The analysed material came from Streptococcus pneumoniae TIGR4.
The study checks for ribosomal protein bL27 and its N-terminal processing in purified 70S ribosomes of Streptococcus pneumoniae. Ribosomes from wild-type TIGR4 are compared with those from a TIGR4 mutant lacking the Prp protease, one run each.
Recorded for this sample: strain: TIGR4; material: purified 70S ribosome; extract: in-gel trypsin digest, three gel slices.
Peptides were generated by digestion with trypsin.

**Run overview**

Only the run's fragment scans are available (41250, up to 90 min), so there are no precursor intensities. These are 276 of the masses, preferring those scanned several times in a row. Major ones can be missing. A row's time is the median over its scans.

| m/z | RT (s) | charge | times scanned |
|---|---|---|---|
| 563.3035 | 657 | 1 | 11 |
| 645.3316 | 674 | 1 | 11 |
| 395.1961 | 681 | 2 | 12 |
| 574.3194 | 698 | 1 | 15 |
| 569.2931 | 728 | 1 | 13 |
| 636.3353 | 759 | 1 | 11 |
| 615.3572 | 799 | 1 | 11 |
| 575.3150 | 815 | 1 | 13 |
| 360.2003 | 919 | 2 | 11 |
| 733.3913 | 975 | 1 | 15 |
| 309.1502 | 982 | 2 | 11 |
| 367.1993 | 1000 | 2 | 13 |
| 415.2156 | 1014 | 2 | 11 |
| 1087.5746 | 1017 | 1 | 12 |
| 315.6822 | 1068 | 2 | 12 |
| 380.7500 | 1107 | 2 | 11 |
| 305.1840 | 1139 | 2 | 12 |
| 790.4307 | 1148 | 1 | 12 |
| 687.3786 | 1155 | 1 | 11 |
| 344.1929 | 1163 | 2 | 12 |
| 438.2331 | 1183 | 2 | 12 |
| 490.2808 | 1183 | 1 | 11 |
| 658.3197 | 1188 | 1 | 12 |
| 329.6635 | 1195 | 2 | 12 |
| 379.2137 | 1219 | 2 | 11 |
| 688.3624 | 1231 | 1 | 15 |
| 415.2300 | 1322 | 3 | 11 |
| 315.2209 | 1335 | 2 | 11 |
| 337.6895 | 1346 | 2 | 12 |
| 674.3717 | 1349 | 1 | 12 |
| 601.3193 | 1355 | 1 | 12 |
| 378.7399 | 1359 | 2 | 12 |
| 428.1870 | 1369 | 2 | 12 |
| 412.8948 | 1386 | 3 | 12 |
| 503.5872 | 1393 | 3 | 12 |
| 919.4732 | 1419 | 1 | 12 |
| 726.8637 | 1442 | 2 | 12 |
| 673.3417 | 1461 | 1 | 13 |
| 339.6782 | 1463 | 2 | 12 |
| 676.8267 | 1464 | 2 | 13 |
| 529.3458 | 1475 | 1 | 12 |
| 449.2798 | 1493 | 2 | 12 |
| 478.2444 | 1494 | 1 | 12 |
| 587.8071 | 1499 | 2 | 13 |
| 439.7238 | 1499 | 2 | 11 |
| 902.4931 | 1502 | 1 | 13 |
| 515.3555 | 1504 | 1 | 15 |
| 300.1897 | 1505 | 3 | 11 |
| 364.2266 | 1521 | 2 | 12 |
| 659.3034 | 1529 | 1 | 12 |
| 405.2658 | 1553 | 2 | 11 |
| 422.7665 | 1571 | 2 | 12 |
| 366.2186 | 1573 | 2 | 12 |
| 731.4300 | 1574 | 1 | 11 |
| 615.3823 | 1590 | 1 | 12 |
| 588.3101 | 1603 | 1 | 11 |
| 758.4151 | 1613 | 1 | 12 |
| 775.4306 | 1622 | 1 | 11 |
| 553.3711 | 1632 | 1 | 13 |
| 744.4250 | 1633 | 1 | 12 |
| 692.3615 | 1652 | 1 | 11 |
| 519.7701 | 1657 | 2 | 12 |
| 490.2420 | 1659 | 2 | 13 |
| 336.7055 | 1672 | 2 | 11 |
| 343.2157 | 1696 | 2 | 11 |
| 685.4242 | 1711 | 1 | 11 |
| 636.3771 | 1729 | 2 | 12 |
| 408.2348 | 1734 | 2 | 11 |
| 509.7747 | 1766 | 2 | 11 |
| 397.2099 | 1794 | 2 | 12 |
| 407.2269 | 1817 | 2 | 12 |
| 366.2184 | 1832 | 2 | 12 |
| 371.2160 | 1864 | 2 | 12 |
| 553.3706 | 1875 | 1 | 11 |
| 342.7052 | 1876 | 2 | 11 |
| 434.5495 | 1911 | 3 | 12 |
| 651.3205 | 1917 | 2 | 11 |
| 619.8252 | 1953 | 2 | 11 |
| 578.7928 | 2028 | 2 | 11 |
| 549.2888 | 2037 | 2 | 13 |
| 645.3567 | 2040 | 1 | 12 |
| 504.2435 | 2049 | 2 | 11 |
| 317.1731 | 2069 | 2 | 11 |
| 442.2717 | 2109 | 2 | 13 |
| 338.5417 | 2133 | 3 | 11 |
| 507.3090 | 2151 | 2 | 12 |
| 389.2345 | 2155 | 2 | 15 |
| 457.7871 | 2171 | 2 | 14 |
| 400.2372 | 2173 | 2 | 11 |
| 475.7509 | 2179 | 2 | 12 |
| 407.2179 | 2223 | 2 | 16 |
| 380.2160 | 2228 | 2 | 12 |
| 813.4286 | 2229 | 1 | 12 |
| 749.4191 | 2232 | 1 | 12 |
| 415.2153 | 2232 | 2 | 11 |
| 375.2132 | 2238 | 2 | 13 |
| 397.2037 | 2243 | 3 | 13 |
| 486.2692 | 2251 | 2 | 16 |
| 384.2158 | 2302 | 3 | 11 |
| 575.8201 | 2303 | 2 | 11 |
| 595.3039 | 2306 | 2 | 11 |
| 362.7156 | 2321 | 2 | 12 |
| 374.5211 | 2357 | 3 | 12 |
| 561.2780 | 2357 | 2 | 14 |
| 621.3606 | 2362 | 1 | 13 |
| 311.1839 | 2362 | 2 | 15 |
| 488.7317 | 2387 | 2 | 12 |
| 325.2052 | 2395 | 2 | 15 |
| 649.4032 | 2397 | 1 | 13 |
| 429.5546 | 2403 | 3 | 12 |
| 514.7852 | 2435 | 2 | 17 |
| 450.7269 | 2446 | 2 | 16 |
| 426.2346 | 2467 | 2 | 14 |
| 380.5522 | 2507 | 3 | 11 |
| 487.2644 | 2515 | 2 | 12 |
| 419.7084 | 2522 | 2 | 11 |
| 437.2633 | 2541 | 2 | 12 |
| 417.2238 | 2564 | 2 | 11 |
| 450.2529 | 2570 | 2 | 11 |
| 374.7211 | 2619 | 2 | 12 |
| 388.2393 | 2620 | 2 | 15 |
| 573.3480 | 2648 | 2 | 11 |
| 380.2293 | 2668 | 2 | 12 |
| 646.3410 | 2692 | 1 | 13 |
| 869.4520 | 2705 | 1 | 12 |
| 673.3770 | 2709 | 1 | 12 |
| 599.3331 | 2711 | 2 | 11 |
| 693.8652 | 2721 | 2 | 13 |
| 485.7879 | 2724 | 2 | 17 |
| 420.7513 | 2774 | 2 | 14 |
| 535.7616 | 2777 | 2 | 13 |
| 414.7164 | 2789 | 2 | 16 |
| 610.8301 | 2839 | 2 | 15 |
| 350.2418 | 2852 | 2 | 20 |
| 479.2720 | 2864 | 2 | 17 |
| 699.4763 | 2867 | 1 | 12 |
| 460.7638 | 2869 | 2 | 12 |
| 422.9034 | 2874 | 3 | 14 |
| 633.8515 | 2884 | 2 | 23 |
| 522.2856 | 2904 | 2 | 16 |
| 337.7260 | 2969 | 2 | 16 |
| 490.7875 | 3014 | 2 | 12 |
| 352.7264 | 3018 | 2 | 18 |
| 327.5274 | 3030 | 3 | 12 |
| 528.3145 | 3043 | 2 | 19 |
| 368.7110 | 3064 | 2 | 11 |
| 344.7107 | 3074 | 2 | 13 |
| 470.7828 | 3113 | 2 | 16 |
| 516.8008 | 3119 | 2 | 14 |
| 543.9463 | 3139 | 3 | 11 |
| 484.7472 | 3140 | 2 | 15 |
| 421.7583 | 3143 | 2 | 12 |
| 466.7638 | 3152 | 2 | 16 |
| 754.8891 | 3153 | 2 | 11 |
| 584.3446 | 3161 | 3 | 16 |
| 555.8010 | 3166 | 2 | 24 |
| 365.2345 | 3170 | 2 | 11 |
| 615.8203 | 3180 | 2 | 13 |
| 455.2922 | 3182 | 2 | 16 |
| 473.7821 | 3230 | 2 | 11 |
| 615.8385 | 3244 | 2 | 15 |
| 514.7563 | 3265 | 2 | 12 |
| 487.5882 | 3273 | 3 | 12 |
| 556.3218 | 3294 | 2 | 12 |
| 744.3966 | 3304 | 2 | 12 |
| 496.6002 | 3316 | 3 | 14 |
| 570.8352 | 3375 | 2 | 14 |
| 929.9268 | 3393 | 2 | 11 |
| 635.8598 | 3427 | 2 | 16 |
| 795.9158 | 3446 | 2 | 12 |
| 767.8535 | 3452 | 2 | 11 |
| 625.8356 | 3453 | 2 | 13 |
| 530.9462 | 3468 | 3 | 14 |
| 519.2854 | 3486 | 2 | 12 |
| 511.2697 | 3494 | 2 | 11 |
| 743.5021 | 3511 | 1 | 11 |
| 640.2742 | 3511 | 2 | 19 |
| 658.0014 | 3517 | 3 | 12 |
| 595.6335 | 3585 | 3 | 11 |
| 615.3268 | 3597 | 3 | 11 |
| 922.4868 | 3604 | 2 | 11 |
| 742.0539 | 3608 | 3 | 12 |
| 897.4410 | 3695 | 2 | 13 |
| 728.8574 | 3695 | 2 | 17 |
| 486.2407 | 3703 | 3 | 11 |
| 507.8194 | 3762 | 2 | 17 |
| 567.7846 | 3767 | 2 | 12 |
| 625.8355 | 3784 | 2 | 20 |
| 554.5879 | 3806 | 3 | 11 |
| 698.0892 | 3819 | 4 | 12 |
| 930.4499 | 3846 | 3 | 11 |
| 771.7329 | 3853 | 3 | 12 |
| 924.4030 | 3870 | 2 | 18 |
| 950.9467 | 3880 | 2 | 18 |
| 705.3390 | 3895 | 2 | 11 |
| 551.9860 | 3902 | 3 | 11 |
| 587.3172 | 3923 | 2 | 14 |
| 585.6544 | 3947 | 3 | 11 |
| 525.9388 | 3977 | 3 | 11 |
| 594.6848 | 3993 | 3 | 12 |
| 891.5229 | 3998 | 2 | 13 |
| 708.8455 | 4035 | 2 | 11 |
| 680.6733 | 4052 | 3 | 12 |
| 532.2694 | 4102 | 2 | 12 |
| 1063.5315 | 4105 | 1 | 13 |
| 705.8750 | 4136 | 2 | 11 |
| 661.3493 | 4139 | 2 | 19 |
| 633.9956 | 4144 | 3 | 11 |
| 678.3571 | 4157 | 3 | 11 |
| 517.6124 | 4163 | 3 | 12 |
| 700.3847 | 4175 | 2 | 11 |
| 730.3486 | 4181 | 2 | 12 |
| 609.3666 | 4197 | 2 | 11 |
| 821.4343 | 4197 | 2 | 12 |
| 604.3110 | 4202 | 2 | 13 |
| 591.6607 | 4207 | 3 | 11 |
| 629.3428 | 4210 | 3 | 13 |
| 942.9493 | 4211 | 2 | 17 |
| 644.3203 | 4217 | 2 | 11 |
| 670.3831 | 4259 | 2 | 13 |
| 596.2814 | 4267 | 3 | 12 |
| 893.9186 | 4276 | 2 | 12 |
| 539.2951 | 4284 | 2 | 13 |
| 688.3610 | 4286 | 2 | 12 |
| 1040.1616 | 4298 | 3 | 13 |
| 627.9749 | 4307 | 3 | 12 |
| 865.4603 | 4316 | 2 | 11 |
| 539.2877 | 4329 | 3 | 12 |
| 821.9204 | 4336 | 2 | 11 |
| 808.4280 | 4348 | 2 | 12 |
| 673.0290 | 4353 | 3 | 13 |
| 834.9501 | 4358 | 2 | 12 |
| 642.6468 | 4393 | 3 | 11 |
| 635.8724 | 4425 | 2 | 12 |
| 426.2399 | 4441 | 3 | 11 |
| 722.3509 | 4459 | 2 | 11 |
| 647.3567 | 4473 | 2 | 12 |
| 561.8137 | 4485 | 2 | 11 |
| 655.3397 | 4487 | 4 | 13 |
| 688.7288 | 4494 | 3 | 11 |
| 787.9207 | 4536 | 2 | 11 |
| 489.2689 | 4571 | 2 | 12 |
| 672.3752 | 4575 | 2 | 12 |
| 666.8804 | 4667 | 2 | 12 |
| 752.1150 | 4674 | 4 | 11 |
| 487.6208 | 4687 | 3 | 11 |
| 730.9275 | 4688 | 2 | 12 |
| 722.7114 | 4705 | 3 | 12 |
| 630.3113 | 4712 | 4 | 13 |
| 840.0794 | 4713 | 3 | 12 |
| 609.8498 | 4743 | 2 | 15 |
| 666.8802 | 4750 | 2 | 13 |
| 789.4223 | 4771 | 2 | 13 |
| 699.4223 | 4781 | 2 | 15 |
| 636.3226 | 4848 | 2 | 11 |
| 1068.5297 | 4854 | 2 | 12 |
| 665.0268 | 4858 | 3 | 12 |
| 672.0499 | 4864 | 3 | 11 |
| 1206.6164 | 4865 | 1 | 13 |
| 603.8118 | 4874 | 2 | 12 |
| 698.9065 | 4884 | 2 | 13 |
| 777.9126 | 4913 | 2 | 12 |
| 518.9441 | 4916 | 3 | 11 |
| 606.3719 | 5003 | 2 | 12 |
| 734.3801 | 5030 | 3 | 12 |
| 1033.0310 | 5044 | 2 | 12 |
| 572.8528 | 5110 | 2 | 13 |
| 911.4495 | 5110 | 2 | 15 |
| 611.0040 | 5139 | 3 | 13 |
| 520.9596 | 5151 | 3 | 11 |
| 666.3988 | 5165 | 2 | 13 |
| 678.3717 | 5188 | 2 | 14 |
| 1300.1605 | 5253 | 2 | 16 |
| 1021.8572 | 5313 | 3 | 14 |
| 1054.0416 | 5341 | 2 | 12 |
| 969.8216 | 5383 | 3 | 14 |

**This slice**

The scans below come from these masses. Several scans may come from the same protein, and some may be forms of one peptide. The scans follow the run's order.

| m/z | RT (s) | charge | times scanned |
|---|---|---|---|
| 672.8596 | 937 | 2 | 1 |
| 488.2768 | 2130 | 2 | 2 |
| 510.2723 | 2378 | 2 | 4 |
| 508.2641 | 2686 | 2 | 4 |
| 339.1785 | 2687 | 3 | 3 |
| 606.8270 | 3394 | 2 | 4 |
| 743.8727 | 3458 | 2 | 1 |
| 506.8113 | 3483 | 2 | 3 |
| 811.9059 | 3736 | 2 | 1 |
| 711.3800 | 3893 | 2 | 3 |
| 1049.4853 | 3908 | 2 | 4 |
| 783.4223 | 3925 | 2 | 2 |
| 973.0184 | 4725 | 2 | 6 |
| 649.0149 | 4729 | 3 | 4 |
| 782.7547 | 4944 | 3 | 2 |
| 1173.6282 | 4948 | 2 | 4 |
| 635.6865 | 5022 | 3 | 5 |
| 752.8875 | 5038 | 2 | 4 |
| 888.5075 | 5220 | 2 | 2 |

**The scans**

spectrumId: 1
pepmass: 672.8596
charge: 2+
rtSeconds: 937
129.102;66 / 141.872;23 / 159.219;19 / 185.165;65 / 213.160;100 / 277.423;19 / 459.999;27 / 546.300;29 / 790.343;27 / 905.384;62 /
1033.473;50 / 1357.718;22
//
Top hit: VLVKDEDEKNR - 90%
Source protein: Homoserine dehydrogenase (hom, A0A0H2UQH0)
Interpreted peaks: 185.165 (a2); 213.160 (b2); 546.300 (y4); 905.384 (y7); 1033.473 (y8)

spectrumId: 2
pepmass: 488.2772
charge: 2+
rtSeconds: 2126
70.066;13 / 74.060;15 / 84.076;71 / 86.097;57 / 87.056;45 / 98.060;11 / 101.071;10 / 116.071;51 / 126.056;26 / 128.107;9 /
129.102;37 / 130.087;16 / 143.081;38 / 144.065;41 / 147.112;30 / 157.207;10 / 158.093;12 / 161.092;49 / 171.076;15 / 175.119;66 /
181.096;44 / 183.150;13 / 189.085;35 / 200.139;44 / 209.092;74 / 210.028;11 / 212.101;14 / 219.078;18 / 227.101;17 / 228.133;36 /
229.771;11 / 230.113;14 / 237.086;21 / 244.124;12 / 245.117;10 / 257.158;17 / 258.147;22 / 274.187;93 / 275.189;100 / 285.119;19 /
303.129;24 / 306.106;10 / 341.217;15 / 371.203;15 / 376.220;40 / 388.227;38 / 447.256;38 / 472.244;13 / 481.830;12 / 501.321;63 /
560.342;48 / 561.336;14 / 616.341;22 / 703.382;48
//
Top hit: STNILATQK - 99%
Source protein: UDP-N-acetylmuramoylalanine--D-glutamate ligase (murD, Q97RU8)
Interpreted peaks: 74.060 (T immonium); 86.097 (L/I immonium); 87.056 (N immonium); 101.071 (Q immonium); 129.102 (y1-H2O); 130.087 (y1-NH3); 147.112 (y1); 161.092 (a2); 171.076 (b2-H2O); 189.085 (b2); 257.158 (y2-H2O); 258.147 (y2-NH3); 285.119 (b3-H2O); 303.129 (b3); 341.217 (internal-NIL); 376.220 (y3); 447.256 (y4); 560.342 (y5)

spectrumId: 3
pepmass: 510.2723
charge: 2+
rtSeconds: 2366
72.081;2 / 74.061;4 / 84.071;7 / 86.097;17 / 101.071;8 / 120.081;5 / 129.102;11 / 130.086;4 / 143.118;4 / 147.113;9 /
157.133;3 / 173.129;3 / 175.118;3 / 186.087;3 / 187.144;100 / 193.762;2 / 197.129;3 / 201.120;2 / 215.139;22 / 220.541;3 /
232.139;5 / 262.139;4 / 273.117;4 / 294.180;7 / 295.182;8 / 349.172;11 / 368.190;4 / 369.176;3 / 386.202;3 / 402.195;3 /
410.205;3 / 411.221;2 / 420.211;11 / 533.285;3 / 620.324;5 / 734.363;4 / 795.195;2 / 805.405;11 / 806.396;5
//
Top hit: TLANSLASDK - 99%
Source protein: Homoserine dehydrogenase (hom, A0A0H2UQH0)
Interpreted peaks: 74.061 (a1); 86.097 (L/I immonium); 129.102 (y1-H2O); 130.086 (y1-NH3); 147.113 (y1); 186.087 (internal-AN); 187.144 (a2); 197.129 (b2-H2O); 215.139 (b2); 262.139 (y2); 273.117 (internal-ANS); 349.172 (y3); 386.202 (internal-LANS); 402.195 (y4-H2O); 420.211 (y4); 620.324 (y6); 734.363 (y7); 805.405 (y8)

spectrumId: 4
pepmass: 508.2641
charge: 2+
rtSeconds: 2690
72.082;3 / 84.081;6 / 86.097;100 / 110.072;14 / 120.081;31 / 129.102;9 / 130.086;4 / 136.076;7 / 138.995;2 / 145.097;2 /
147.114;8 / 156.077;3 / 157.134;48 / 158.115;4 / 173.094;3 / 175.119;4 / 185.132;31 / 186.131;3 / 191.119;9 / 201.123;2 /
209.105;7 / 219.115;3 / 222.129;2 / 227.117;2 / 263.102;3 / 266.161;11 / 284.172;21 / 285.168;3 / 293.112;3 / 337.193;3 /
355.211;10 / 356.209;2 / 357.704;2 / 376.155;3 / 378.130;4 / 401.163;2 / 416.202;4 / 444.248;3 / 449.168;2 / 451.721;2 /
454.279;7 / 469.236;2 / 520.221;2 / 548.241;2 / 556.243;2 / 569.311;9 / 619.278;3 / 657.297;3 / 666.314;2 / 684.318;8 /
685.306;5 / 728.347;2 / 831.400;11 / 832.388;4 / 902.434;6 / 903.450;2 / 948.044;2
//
Top hit: IAFDDVAHK - 99%
Source protein: Homoserine dehydrogenase (hom, A0A0H2UQH0)
Interpreted peaks: 72.082 (V immonium); 84.081 (K-NH3 immonium); 86.097 (L/I immonium); 110.072 (H immonium); 120.081 (F immonium); 129.102 (y1-H2O); 130.086 (y1-NH3); 147.114 (y1); 157.134 (a2); 185.132 (b2); 191.119 (internal-AF-CO); 209.105 (internal-AH); 219.115 (internal-AF); 263.102 (internal-FD); 266.161 (y2-H2O); 284.172 (y2); 355.211 (y3); 378.130 (internal-FDD); 416.202 (y7 2+); 449.168 (internal-AFDD); 451.721 (y8 2+); 454.279 (y4); 569.311 (y5); 666.314 (y6-H2O); 684.318 (y6); 831.400 (y7); 902.434 (y8)

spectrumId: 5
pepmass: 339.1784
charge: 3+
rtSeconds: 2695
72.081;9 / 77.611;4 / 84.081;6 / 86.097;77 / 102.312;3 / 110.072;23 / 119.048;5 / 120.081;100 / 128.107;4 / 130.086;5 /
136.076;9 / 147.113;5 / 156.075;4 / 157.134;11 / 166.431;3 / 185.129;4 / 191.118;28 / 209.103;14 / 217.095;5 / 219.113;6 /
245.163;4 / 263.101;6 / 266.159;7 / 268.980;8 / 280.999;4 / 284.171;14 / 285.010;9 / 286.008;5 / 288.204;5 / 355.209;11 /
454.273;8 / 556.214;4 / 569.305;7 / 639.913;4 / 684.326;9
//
The same neutral mass as scan 4, at another charge and at about the same time. The peaks in common include that scan's b2, y1, y2, y3, y4, y5 and y6.
Top hit: IAFDDVAHK - 99%
Source protein: Homoserine dehydrogenase (hom, A0A0H2UQH0)
Interpreted peaks: 72.081 (V immonium); 84.081 (K-NH3 immonium); 86.097 (L/I immonium); 110.072 (H immonium); 120.081 (F immonium); 130.086 (y1-NH3); 147.113 (y1); 157.134 (a2); 185.129 (b2); 191.118 (internal-AF-CO); 209.103 (internal-AH); 219.113 (internal-AF); 263.101 (internal-FD); 266.159 (y2-H2O); 284.171 (y2); 355.209 (y3); 454.273 (y4); 569.305 (y5); 684.326 (y6)

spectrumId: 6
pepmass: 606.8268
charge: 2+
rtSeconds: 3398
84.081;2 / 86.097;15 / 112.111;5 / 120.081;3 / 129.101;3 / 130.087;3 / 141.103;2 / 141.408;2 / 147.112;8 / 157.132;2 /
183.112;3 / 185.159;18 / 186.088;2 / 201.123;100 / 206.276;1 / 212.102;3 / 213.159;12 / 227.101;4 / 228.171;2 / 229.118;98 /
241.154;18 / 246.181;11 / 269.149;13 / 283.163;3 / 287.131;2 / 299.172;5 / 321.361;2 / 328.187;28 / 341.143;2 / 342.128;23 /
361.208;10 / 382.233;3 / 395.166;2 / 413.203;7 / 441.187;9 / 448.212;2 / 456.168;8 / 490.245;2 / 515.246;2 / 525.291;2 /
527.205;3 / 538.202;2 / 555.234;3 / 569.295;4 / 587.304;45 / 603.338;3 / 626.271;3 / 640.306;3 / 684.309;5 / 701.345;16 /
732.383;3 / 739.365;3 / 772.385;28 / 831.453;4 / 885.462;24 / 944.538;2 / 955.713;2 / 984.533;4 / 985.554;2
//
Top hit: DLVLANPEDVK - 99%
Source protein: Homoserine dehydrogenase (hom, A0A0H2UQH0)
Interpreted peaks: 84.081 (K-NH3 immonium); 86.097 (L/I immonium); 129.101 (y1-H2O); 130.087 (y1-NH3); 147.112 (y1); 186.088 (internal-AN); 201.123 (a2); 212.102 (internal-NP); 213.159 (internal-LV); 227.101 (internal-PE); 228.171 (y2-H2O); 229.118 (b2); 246.181 (y2); 299.172 (internal-LAN); 328.187 (b3); 341.143 (internal-NPE); 342.128 (internal-PED); 361.208 (y3); 490.245 (y4); 569.295 (y5-H2O); 587.304 (y5); 701.345 (y6); 772.385 (y7); 885.462 (y8); 984.533 (y9)

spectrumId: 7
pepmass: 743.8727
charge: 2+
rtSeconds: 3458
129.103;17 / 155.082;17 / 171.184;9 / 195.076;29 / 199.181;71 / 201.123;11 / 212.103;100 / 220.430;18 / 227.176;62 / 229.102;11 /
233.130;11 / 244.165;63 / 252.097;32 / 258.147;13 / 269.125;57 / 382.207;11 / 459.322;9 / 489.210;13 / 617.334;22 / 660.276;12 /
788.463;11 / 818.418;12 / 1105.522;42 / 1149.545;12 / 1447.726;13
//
Top hit: NPGIPYNNPMIEK - 90%
Source protein: UDP-N-acetylmuramoylalanine--D-glutamate ligase (murD, Q97RU8)
Interpreted peaks: 129.103 (y1-H2O); 155.082 (internal-PG); 195.076 (b2-NH3); 212.103 (b2); 229.102 (internal-PM); 252.097 (b3-NH3); 258.147 (y2-H2O); 269.125 (b3); 382.207 (b4); 489.210 (internal-PYNN); 617.334 (y5); 1105.522 (y9)

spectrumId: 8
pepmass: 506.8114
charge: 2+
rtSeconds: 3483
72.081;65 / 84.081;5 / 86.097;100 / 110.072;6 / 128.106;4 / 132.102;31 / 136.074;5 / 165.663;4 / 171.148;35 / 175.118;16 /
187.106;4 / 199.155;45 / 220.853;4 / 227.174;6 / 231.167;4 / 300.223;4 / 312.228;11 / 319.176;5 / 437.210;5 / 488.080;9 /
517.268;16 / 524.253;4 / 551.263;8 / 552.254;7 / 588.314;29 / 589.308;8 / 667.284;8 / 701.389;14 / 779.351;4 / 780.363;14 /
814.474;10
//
Top hit: VVLIAGGLDR - 99%
Source protein: UDP-N-acetylmuramoylalanine--D-glutamate ligase (murD, Q97RU8)
Interpreted peaks: 72.081 (V immonium); 86.097 (L/I immonium); 171.148 (a2); 175.118 (y1); 227.174 (internal-LI); 312.228 (b3); 517.268 (y5); 588.314 (y6); 701.389 (y7); 814.474 (y8)

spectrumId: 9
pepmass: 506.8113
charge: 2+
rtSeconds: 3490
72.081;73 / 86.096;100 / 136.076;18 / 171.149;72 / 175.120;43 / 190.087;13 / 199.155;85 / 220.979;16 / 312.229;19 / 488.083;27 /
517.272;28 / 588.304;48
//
Same precursor as scan 8 and at about the same time. The peaks in common include scan 8's b3, y1, y5 and y6.
Top hit: VVLIAGGLDR - 90%
Source protein: UDP-N-acetylmuramoylalanine--D-glutamate ligase (murD, Q97RU8)
Interpreted peaks: 72.081 (V immonium); 86.096 (L/I immonium); 171.149 (a2); 175.120 (y1); 312.229 (b3); 517.272 (y5); 588.304 (y6)

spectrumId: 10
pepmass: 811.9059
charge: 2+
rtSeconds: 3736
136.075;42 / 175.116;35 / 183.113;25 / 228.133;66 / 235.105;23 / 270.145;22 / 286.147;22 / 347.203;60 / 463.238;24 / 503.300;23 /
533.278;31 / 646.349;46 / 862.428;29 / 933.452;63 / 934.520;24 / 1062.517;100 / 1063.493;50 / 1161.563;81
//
Top hit: AGVAYVEATDIADATR - 99%
Source protein: UDP-N-acetylmuramoylalanine--D-glutamate ligase (murD, Q97RU8)
Interpreted peaks: 136.075 (Y immonium); 175.116 (y1); 228.133 (b3); 235.105 (internal-AY); 347.203 (y3); 533.278 (y5); 646.349 (y6); 862.428 (b9); 933.452 (y9); 1062.517 (y10); 1161.563 (b12)

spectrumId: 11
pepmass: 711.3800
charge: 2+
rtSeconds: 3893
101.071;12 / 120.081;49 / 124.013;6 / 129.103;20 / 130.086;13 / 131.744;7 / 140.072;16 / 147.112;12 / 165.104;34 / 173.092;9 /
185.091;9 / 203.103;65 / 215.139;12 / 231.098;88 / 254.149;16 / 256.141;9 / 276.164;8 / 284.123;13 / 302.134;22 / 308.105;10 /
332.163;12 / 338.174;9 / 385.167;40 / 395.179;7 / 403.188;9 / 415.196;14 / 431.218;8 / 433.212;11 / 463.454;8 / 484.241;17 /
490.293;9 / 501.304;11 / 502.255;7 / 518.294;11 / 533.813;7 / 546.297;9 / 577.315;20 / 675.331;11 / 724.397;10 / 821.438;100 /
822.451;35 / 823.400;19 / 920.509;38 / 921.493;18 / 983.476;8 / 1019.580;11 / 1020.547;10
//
Top hit: TEATVVPFSTLEK - 99%
Source protein: UDP-N-acetylmuramoylalanine--D-glutamate ligase (murD, Q97RU8)
Interpreted peaks: 120.081 (F immonium); 129.103 (y1-H2O); 130.086 (y1-NH3); 147.112 (y1); 173.092 (internal-AT); 203.103 (a2); 215.139 (internal-TL); 231.098 (b2); 284.123 (b3-H2O); 302.134 (b3); 332.163 (internal-PFS); 385.167 (b4-H2O); 403.188 (b4); 433.212 (internal-PFST); 484.241 (b5-H2O); 490.293 (y4); 502.255 (b5); 577.315 (y5); 724.397 (y6); 821.438 (y7); 920.509 (y8); 1019.580 (y9)

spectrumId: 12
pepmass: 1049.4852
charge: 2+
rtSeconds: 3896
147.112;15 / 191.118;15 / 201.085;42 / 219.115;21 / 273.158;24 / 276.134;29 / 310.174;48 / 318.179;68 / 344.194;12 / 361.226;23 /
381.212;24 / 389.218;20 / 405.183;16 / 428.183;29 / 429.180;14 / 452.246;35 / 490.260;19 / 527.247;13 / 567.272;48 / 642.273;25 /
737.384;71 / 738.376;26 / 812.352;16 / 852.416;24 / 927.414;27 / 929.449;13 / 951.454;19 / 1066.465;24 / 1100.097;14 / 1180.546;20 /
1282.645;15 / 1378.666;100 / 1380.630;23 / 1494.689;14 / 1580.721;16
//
Top hit: LGFAESDPTNDVDGIDAAYK - 99%
Source protein: Homoserine dehydrogenase (hom, A0A0H2UQH0)
Interpreted peaks: 147.112 (y1); 201.085 (internal-AE); 276.134 (internal-GFA); 310.174 (y2); 318.179 (b3); 381.212 (y3); 389.218 (b4); 452.246 (y4); 527.247 (internal-PTNDV); 567.272 (y5); 642.273 (internal-PTNDVD); 737.384 (y7); 852.416 (y8); 1180.546 (y11); 1378.666 (y13); 1580.721 (y15)

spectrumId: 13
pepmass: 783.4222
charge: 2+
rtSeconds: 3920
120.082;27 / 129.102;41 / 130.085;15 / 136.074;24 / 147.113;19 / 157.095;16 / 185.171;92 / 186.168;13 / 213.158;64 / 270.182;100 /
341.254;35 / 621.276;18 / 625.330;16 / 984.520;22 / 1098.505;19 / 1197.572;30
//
Top hit: VLGVVNGTSNFMVTK - 90%
Source protein: Homoserine dehydrogenase (hom, A0A0H2UQH0)
Interpreted peaks: 120.082 (F immonium); 129.102 (y1-H2O); 130.085 (y1-NH3); 147.113 (y1); 157.095 (internal-GV); 213.158 (b2); 270.182 (b3); 625.330 (y5); 1098.505 (y10); 1197.572 (y11)

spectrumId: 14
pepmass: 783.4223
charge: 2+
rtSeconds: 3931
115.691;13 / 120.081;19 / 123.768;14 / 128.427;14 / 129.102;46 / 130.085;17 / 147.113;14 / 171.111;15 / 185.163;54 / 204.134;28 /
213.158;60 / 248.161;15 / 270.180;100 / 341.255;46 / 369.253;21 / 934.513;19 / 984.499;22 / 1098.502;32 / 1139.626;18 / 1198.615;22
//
Same precursor as scan 13 and at about the same time. Recurring here: scan 13's b2, b3 and y1.
Top hit: VLGVVNGTSNFMVTK - 90%
Source protein: Homoserine dehydrogenase (hom, A0A0H2UQH0)
Interpreted peaks: 120.081 (F immonium); 129.102 (y1-H2O); 130.085 (y1-NH3); 147.113 (y1); 185.163 (a2); 213.158 (b2); 248.161 (y2); 270.180 (b3); 341.255 (a4); 369.253 (b4); 984.499 (y9)

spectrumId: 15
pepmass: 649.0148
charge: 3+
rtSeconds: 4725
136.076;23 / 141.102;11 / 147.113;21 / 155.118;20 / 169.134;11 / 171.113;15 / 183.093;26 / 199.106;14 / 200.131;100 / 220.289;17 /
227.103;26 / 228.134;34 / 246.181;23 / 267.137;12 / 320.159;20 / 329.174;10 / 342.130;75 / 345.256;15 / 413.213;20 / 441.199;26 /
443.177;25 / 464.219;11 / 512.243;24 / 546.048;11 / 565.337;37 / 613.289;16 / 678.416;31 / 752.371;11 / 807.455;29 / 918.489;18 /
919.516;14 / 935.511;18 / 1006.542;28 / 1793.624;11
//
Top hit: NITPEDVAVAQELGYVVK - 99%
Source protein: Homoserine dehydrogenase (hom, A0A0H2UQH0)
Interpreted peaks: 136.076 (Y immonium); 147.113 (y1); 228.134 (b2); 246.181 (y2); 320.159 (internal-GYV); 342.130 (internal-PED); 345.256 (y3); 441.199 (internal-PEDV); 443.177 (internal-TPED); 565.337 (y5); 678.416 (y6); 807.455 (y7); 918.489 (y8-NH3); 935.511 (y8); 1006.542 (y9)

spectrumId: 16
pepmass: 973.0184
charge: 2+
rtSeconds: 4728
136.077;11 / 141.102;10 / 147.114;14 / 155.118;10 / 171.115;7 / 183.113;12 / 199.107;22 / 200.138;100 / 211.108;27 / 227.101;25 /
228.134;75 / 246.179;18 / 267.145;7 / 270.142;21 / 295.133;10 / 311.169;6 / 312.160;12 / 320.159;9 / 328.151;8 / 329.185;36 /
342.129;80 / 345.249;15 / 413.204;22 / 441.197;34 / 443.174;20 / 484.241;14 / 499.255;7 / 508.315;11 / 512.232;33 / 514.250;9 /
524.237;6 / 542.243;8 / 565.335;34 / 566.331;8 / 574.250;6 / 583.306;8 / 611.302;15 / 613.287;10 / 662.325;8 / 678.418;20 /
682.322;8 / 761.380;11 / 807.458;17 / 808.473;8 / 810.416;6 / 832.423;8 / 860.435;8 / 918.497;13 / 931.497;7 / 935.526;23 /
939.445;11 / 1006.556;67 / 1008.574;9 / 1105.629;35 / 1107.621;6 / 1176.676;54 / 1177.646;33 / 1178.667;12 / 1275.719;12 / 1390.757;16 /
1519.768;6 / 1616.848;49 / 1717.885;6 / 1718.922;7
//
The same neutral mass as scan 15, at another charge and at about the same time. Recurring here: that scan's y1, y2, y3, y5, y6, y7, y8 and y9.
Top hit: NITPEDVAVAQELGYVVK - 99%
Source protein: Homoserine dehydrogenase (hom, A0A0H2UQH0)
Interpreted peaks: 136.077 (Y immonium); 147.114 (y1); 171.115 (internal-VA); 199.107 (internal-TP); 200.138 (a2); 211.108 (b2-NH3); 227.101 (internal-PE); 228.134 (b2); 246.179 (y2); 311.169 (b3-H2O); 312.160 (b3-NH3); 320.159 (internal-GYV); 328.151 (internal-TPE); 329.185 (b3); 342.129 (internal-PED); 345.249 (y3); 441.197 (internal-PEDV); 443.174 (internal-TPED); 508.315 (y4); 512.232 (internal-PEDVA); 565.335 (y5); 611.302 (internal-PEDVAV); 678.418 (y6); 807.458 (y7); 918.497 (y8-NH3); 935.526 (y8); 1006.556 (y9); 1105.629 (y10); 1176.676 (y11); 1275.719 (y12); 1390.757 (y13); 1616.848 (y15); 1717.885 (y16)

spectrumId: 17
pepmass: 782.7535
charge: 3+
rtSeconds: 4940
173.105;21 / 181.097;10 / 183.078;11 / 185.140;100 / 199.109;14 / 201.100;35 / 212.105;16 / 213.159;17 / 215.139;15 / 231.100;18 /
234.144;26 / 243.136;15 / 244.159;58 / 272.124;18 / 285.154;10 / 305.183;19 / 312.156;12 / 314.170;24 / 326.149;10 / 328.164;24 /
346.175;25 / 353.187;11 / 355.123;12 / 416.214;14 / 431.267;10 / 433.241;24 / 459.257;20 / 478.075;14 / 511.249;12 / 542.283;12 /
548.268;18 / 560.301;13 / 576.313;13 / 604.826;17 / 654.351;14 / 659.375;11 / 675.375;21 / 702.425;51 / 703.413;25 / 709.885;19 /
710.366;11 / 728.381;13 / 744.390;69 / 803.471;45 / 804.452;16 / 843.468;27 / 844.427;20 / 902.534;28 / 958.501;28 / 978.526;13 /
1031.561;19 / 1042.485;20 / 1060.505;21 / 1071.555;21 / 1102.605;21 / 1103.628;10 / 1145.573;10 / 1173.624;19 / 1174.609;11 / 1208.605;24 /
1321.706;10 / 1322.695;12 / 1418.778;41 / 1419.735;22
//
Top hit: LVGSIEETSSGIAAEVTPTFLPK - 90%
Source protein: Homoserine dehydrogenase (hom, A0A0H2UQH0)
Interpreted peaks: 213.159 (b2); 702.425 (y6); 710.366 (b7-H2O); 728.381 (b7); 803.471 (y7); 902.534 (y8); 1031.561 (y9); 1042.485 (b11-H2O); 1060.505 (b11); 1102.605 (y10); 1173.624 (precursor 2+)
Likely also present: ALEADGVQFPIHLDVPVDQASK, charge 3, m/z 783.74; its peaks: 234.144 (y2); 305.183 (y3); 314.170 (b3); 433.241 (y4); 548.268 (y5); 744.390 (y7); 1321.706 (y12)

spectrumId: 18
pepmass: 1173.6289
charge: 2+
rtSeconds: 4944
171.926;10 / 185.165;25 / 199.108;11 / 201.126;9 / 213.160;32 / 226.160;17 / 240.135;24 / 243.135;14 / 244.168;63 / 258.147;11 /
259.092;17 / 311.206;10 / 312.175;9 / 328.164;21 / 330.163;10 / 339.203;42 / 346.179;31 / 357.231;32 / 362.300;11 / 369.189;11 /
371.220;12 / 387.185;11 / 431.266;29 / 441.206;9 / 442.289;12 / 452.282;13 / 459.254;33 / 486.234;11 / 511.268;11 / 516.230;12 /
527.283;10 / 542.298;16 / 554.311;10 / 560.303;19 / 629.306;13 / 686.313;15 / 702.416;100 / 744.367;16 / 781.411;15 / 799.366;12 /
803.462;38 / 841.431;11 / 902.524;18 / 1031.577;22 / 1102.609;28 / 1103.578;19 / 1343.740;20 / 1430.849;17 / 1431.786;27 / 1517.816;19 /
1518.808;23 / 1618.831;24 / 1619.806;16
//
The same neutral mass as scan 17, in a different charge state and at about the same time. Recurring here: that scan's b2, y6, y7, y8, y9 and y10.
Top hit: LVGSIEETSSGIAAEVTPTFLPK - 90%
Source protein: Homoserine dehydrogenase (hom, A0A0H2UQH0)
Interpreted peaks: 185.165 (a2); 213.160 (b2); 244.168 (y2); 330.163 (internal-SIE); 339.203 (b4-H2O); 387.185 (internal-GSIE); 452.282 (b5-H2O); 702.416 (y6); 803.462 (y7); 902.524 (y8); 1031.577 (y9); 1102.609 (y10); 1343.740 (y13); 1517.816 (y15); 1518.808 (y15 isotope)

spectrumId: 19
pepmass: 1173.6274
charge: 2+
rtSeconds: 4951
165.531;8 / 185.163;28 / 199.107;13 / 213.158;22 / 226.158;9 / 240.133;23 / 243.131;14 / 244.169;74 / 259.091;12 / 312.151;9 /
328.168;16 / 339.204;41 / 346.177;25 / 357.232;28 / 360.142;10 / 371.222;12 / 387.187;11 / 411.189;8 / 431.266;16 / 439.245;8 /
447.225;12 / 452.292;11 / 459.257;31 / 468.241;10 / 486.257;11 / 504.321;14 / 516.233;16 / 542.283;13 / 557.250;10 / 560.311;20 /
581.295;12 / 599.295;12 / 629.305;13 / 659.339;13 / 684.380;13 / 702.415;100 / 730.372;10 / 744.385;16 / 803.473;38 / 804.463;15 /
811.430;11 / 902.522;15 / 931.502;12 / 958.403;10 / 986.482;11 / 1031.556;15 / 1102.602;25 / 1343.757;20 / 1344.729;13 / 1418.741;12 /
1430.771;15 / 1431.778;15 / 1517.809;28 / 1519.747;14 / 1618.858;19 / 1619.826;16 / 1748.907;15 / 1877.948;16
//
The same neutral mass as scan 17, at another charge and at about the same time. Shared peaks include that scan's b2, y6, y7, y8, y9 and y10.
Top hit: LVGSIEETSSGIAAEVTPTFLPK - 98%
Source protein: Homoserine dehydrogenase (hom, A0A0H2UQH0)
Interpreted peaks: 185.163 (a2); 199.107 (internal-TP); 213.158 (b2); 243.131 (internal-IE); 244.169 (y2); 259.091 (internal-EE); 339.204 (b4-H2O); 346.177 (internal-PTF); 387.187 (internal-GSIE); 452.292 (b5-H2O); 459.257 (internal-PTFL); 504.321 (y4); 702.415 (y6); 803.473 (y7); 811.430 (b8-H2O); 902.522 (y8); 1031.556 (y9); 1102.602 (y10); 1343.757 (y13); 1430.771 (y14); 1431.778 (y14 isotope); 1517.809 (y15); 1618.858 (y16)

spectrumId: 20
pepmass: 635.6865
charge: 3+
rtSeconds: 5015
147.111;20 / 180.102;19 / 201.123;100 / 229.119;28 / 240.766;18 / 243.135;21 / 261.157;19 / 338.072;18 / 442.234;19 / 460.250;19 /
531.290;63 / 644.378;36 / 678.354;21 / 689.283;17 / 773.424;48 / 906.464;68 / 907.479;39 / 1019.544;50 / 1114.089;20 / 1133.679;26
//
Top hit: DLLAVHGAELLEIAQANK - 99%
Source protein: Homoserine dehydrogenase (hom, A0A0H2UQH0)
Interpreted peaks: 147.111 (y1); 201.123 (a2); 229.119 (b2); 243.135 (internal-EL); 261.157 (y2); 460.250 (y4); 531.290 (y5); 644.378 (y6); 773.424 (y7); 906.464 (b9); 1019.544 (b10)

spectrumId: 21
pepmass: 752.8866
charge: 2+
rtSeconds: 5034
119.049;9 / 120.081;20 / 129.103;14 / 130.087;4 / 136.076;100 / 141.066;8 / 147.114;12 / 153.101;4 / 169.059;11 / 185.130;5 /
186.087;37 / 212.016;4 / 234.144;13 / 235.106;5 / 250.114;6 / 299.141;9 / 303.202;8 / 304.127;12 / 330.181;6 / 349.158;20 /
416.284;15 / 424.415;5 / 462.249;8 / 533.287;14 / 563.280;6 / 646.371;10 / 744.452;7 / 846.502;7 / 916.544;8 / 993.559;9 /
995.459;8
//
Top hit: ANYYFSILALDSK - 99%
Source protein: Homoserine dehydrogenase (hom, A0A0H2UQH0)
Interpreted peaks: 120.081 (F immonium); 129.103 (y1-H2O); 130.087 (y1-NH3); 136.076 (Y immonium); 147.114 (y1); 169.059 (b2-NH3); 186.087 (b2); 234.144 (y2); 235.106 (internal-FS); 349.158 (b3); 462.249 (y4); 533.287 (y5); 646.371 (y6); 846.502 (y8); 993.559 (y9)

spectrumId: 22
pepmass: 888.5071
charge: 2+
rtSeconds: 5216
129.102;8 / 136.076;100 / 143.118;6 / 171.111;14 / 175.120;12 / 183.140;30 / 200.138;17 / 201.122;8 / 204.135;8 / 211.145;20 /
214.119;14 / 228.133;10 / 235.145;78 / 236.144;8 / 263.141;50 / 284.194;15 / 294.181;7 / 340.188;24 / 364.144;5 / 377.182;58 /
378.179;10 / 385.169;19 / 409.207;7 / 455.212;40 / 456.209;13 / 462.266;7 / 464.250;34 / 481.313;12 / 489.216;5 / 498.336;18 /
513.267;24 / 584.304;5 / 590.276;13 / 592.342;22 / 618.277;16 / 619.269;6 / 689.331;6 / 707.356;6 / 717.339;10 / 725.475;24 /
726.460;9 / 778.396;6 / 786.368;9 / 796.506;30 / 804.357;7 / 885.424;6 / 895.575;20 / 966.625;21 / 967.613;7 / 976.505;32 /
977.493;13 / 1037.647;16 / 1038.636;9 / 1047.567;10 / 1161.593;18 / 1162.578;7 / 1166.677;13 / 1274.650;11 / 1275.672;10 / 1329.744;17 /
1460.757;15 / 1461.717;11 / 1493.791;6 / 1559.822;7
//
Top hit: VALYYEAAVAGGIPILR - 99%
Source protein: Homoserine dehydrogenase (hom, A0A0H2UQH0)
Interpreted peaks: 136.076 (Y immonium); 143.118 (a2); 171.111 (b2); 175.120 (y1); 228.133 (internal-VAG); 284.194 (b3); 481.313 (y4-NH3); 498.336 (y4); 725.475 (y7); 796.506 (y8); 895.575 (y9); 966.625 (y10); 1037.647 (y11); 1166.677 (y12); 1329.744 (y13)
Likely also present: YVNLPLEDYVSVINAPTADKPYGK, charge 3, m/z 889.46; its peaks: 204.135 (y2); 263.141 (b2); 377.182 (b3); 464.250 (y4); 592.342 (y5); 976.505 (y9); 1161.593 (y11)

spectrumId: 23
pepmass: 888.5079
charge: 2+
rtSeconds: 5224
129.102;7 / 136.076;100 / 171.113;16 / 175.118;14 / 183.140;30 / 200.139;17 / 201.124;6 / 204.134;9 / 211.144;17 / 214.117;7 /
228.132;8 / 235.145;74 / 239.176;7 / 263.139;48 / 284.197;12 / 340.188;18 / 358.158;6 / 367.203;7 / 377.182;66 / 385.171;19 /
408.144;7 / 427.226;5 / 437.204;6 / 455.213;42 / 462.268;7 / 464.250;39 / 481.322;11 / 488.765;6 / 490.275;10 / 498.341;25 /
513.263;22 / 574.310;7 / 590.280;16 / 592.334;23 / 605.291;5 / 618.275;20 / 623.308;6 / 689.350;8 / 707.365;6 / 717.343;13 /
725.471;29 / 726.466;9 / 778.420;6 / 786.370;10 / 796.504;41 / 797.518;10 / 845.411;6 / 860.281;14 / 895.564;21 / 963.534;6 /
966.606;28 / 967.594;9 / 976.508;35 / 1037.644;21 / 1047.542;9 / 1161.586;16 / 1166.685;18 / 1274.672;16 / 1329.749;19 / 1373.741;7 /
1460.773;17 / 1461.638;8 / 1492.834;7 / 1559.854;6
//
Same precursor as scan 22 and at about the same time. The peaks in common include that scan's y4, y7, y8, y9, y10, y11, y12 and y13.
Top hit: VALYYEAAVAGGIPILR - 99%
Source protein: Homoserine dehydrogenase (hom, A0A0H2UQH0)
Interpreted peaks: 136.076 (Y immonium); 171.113 (b2); 175.118 (y1); 228.132 (internal-VAG); 284.197 (b3); 481.322 (y4-NH3); 498.341 (y4); 725.471 (y7); 796.504 (y8); 895.564 (y9); 966.606 (y10); 1037.644 (y11); 1166.685 (y12); 1329.749 (y13); 1492.834 (y14)
Likely also present: YVNLPLEDYVSVINAPTADKPYGK, charge 3, m/z 889.46; its peaks: 204.134 (y2); 263.139 (b2); 377.182 (b3); 464.250 (y4); 976.508 (y9); 1047.542 (y10); 1161.586 (y11); 1274.672 (y12); 1373.741 (y13); 1460.773 (y14)

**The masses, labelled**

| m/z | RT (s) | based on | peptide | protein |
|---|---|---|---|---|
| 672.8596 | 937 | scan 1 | VLVKDEDEKNR | hom |
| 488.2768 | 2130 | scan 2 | STNILATQK | murD |
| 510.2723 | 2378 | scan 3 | TLANSLASDK | hom |
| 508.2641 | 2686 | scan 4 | IAFDDVAHK | hom |
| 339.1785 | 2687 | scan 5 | IAFDDVAHK | hom |
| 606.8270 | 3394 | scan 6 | DLVLANPEDVK | hom |
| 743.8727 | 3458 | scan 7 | NPGIPYNNPMIEK | murD |
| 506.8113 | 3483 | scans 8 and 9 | VVLIAGGLDR | murD |
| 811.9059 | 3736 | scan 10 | AGVAYVEATDIADATR | murD |
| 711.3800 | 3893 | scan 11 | TEATVVPFSTLEK | murD |
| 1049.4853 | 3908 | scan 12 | LGFAESDPTNDVDGIDAAYK | hom |
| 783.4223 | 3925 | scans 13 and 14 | VLGVVNGTSNFMVTK | hom |
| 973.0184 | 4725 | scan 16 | NITPEDVAVAQELGYVVK | hom |
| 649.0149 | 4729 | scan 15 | NITPEDVAVAQELGYVVK | hom |
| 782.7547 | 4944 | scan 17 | LVGSIEETSSGIAAEVTPTFLPK | hom |
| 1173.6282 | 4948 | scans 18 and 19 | LVGSIEETSSGIAAEVTPTFLPK | hom |
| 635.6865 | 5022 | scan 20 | DLLAVHGAELLEIAQANK | hom |
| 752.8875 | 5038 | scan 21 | ANYYFSILALDSK | hom |
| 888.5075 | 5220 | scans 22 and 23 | VALYYEAAVAGGIPILR | hom |

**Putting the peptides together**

- Scans 1, 3, 4, 5, 6, 12, 13, 14, 15, 16, 17, 18, 19, 20, 21, 22 and 23: 11 peptides of Homoserine dehydrogenase (hom, A0A0H2UQH0). These scans cover residues 41-51, 107-151, 155-169, 187-206, 219-227, 231-271 and 337-360 of its 428 residues.
- Scans 2, 7, 8, 9, 10 and 11: 5 peptides of UDP-N-acetylmuramoylalanine--D-glutamate ligase (murD, Q97RU8). These scans cover residues 79-91, 236-248, 331-339, 349-358 and 392-407 of its 450 residues.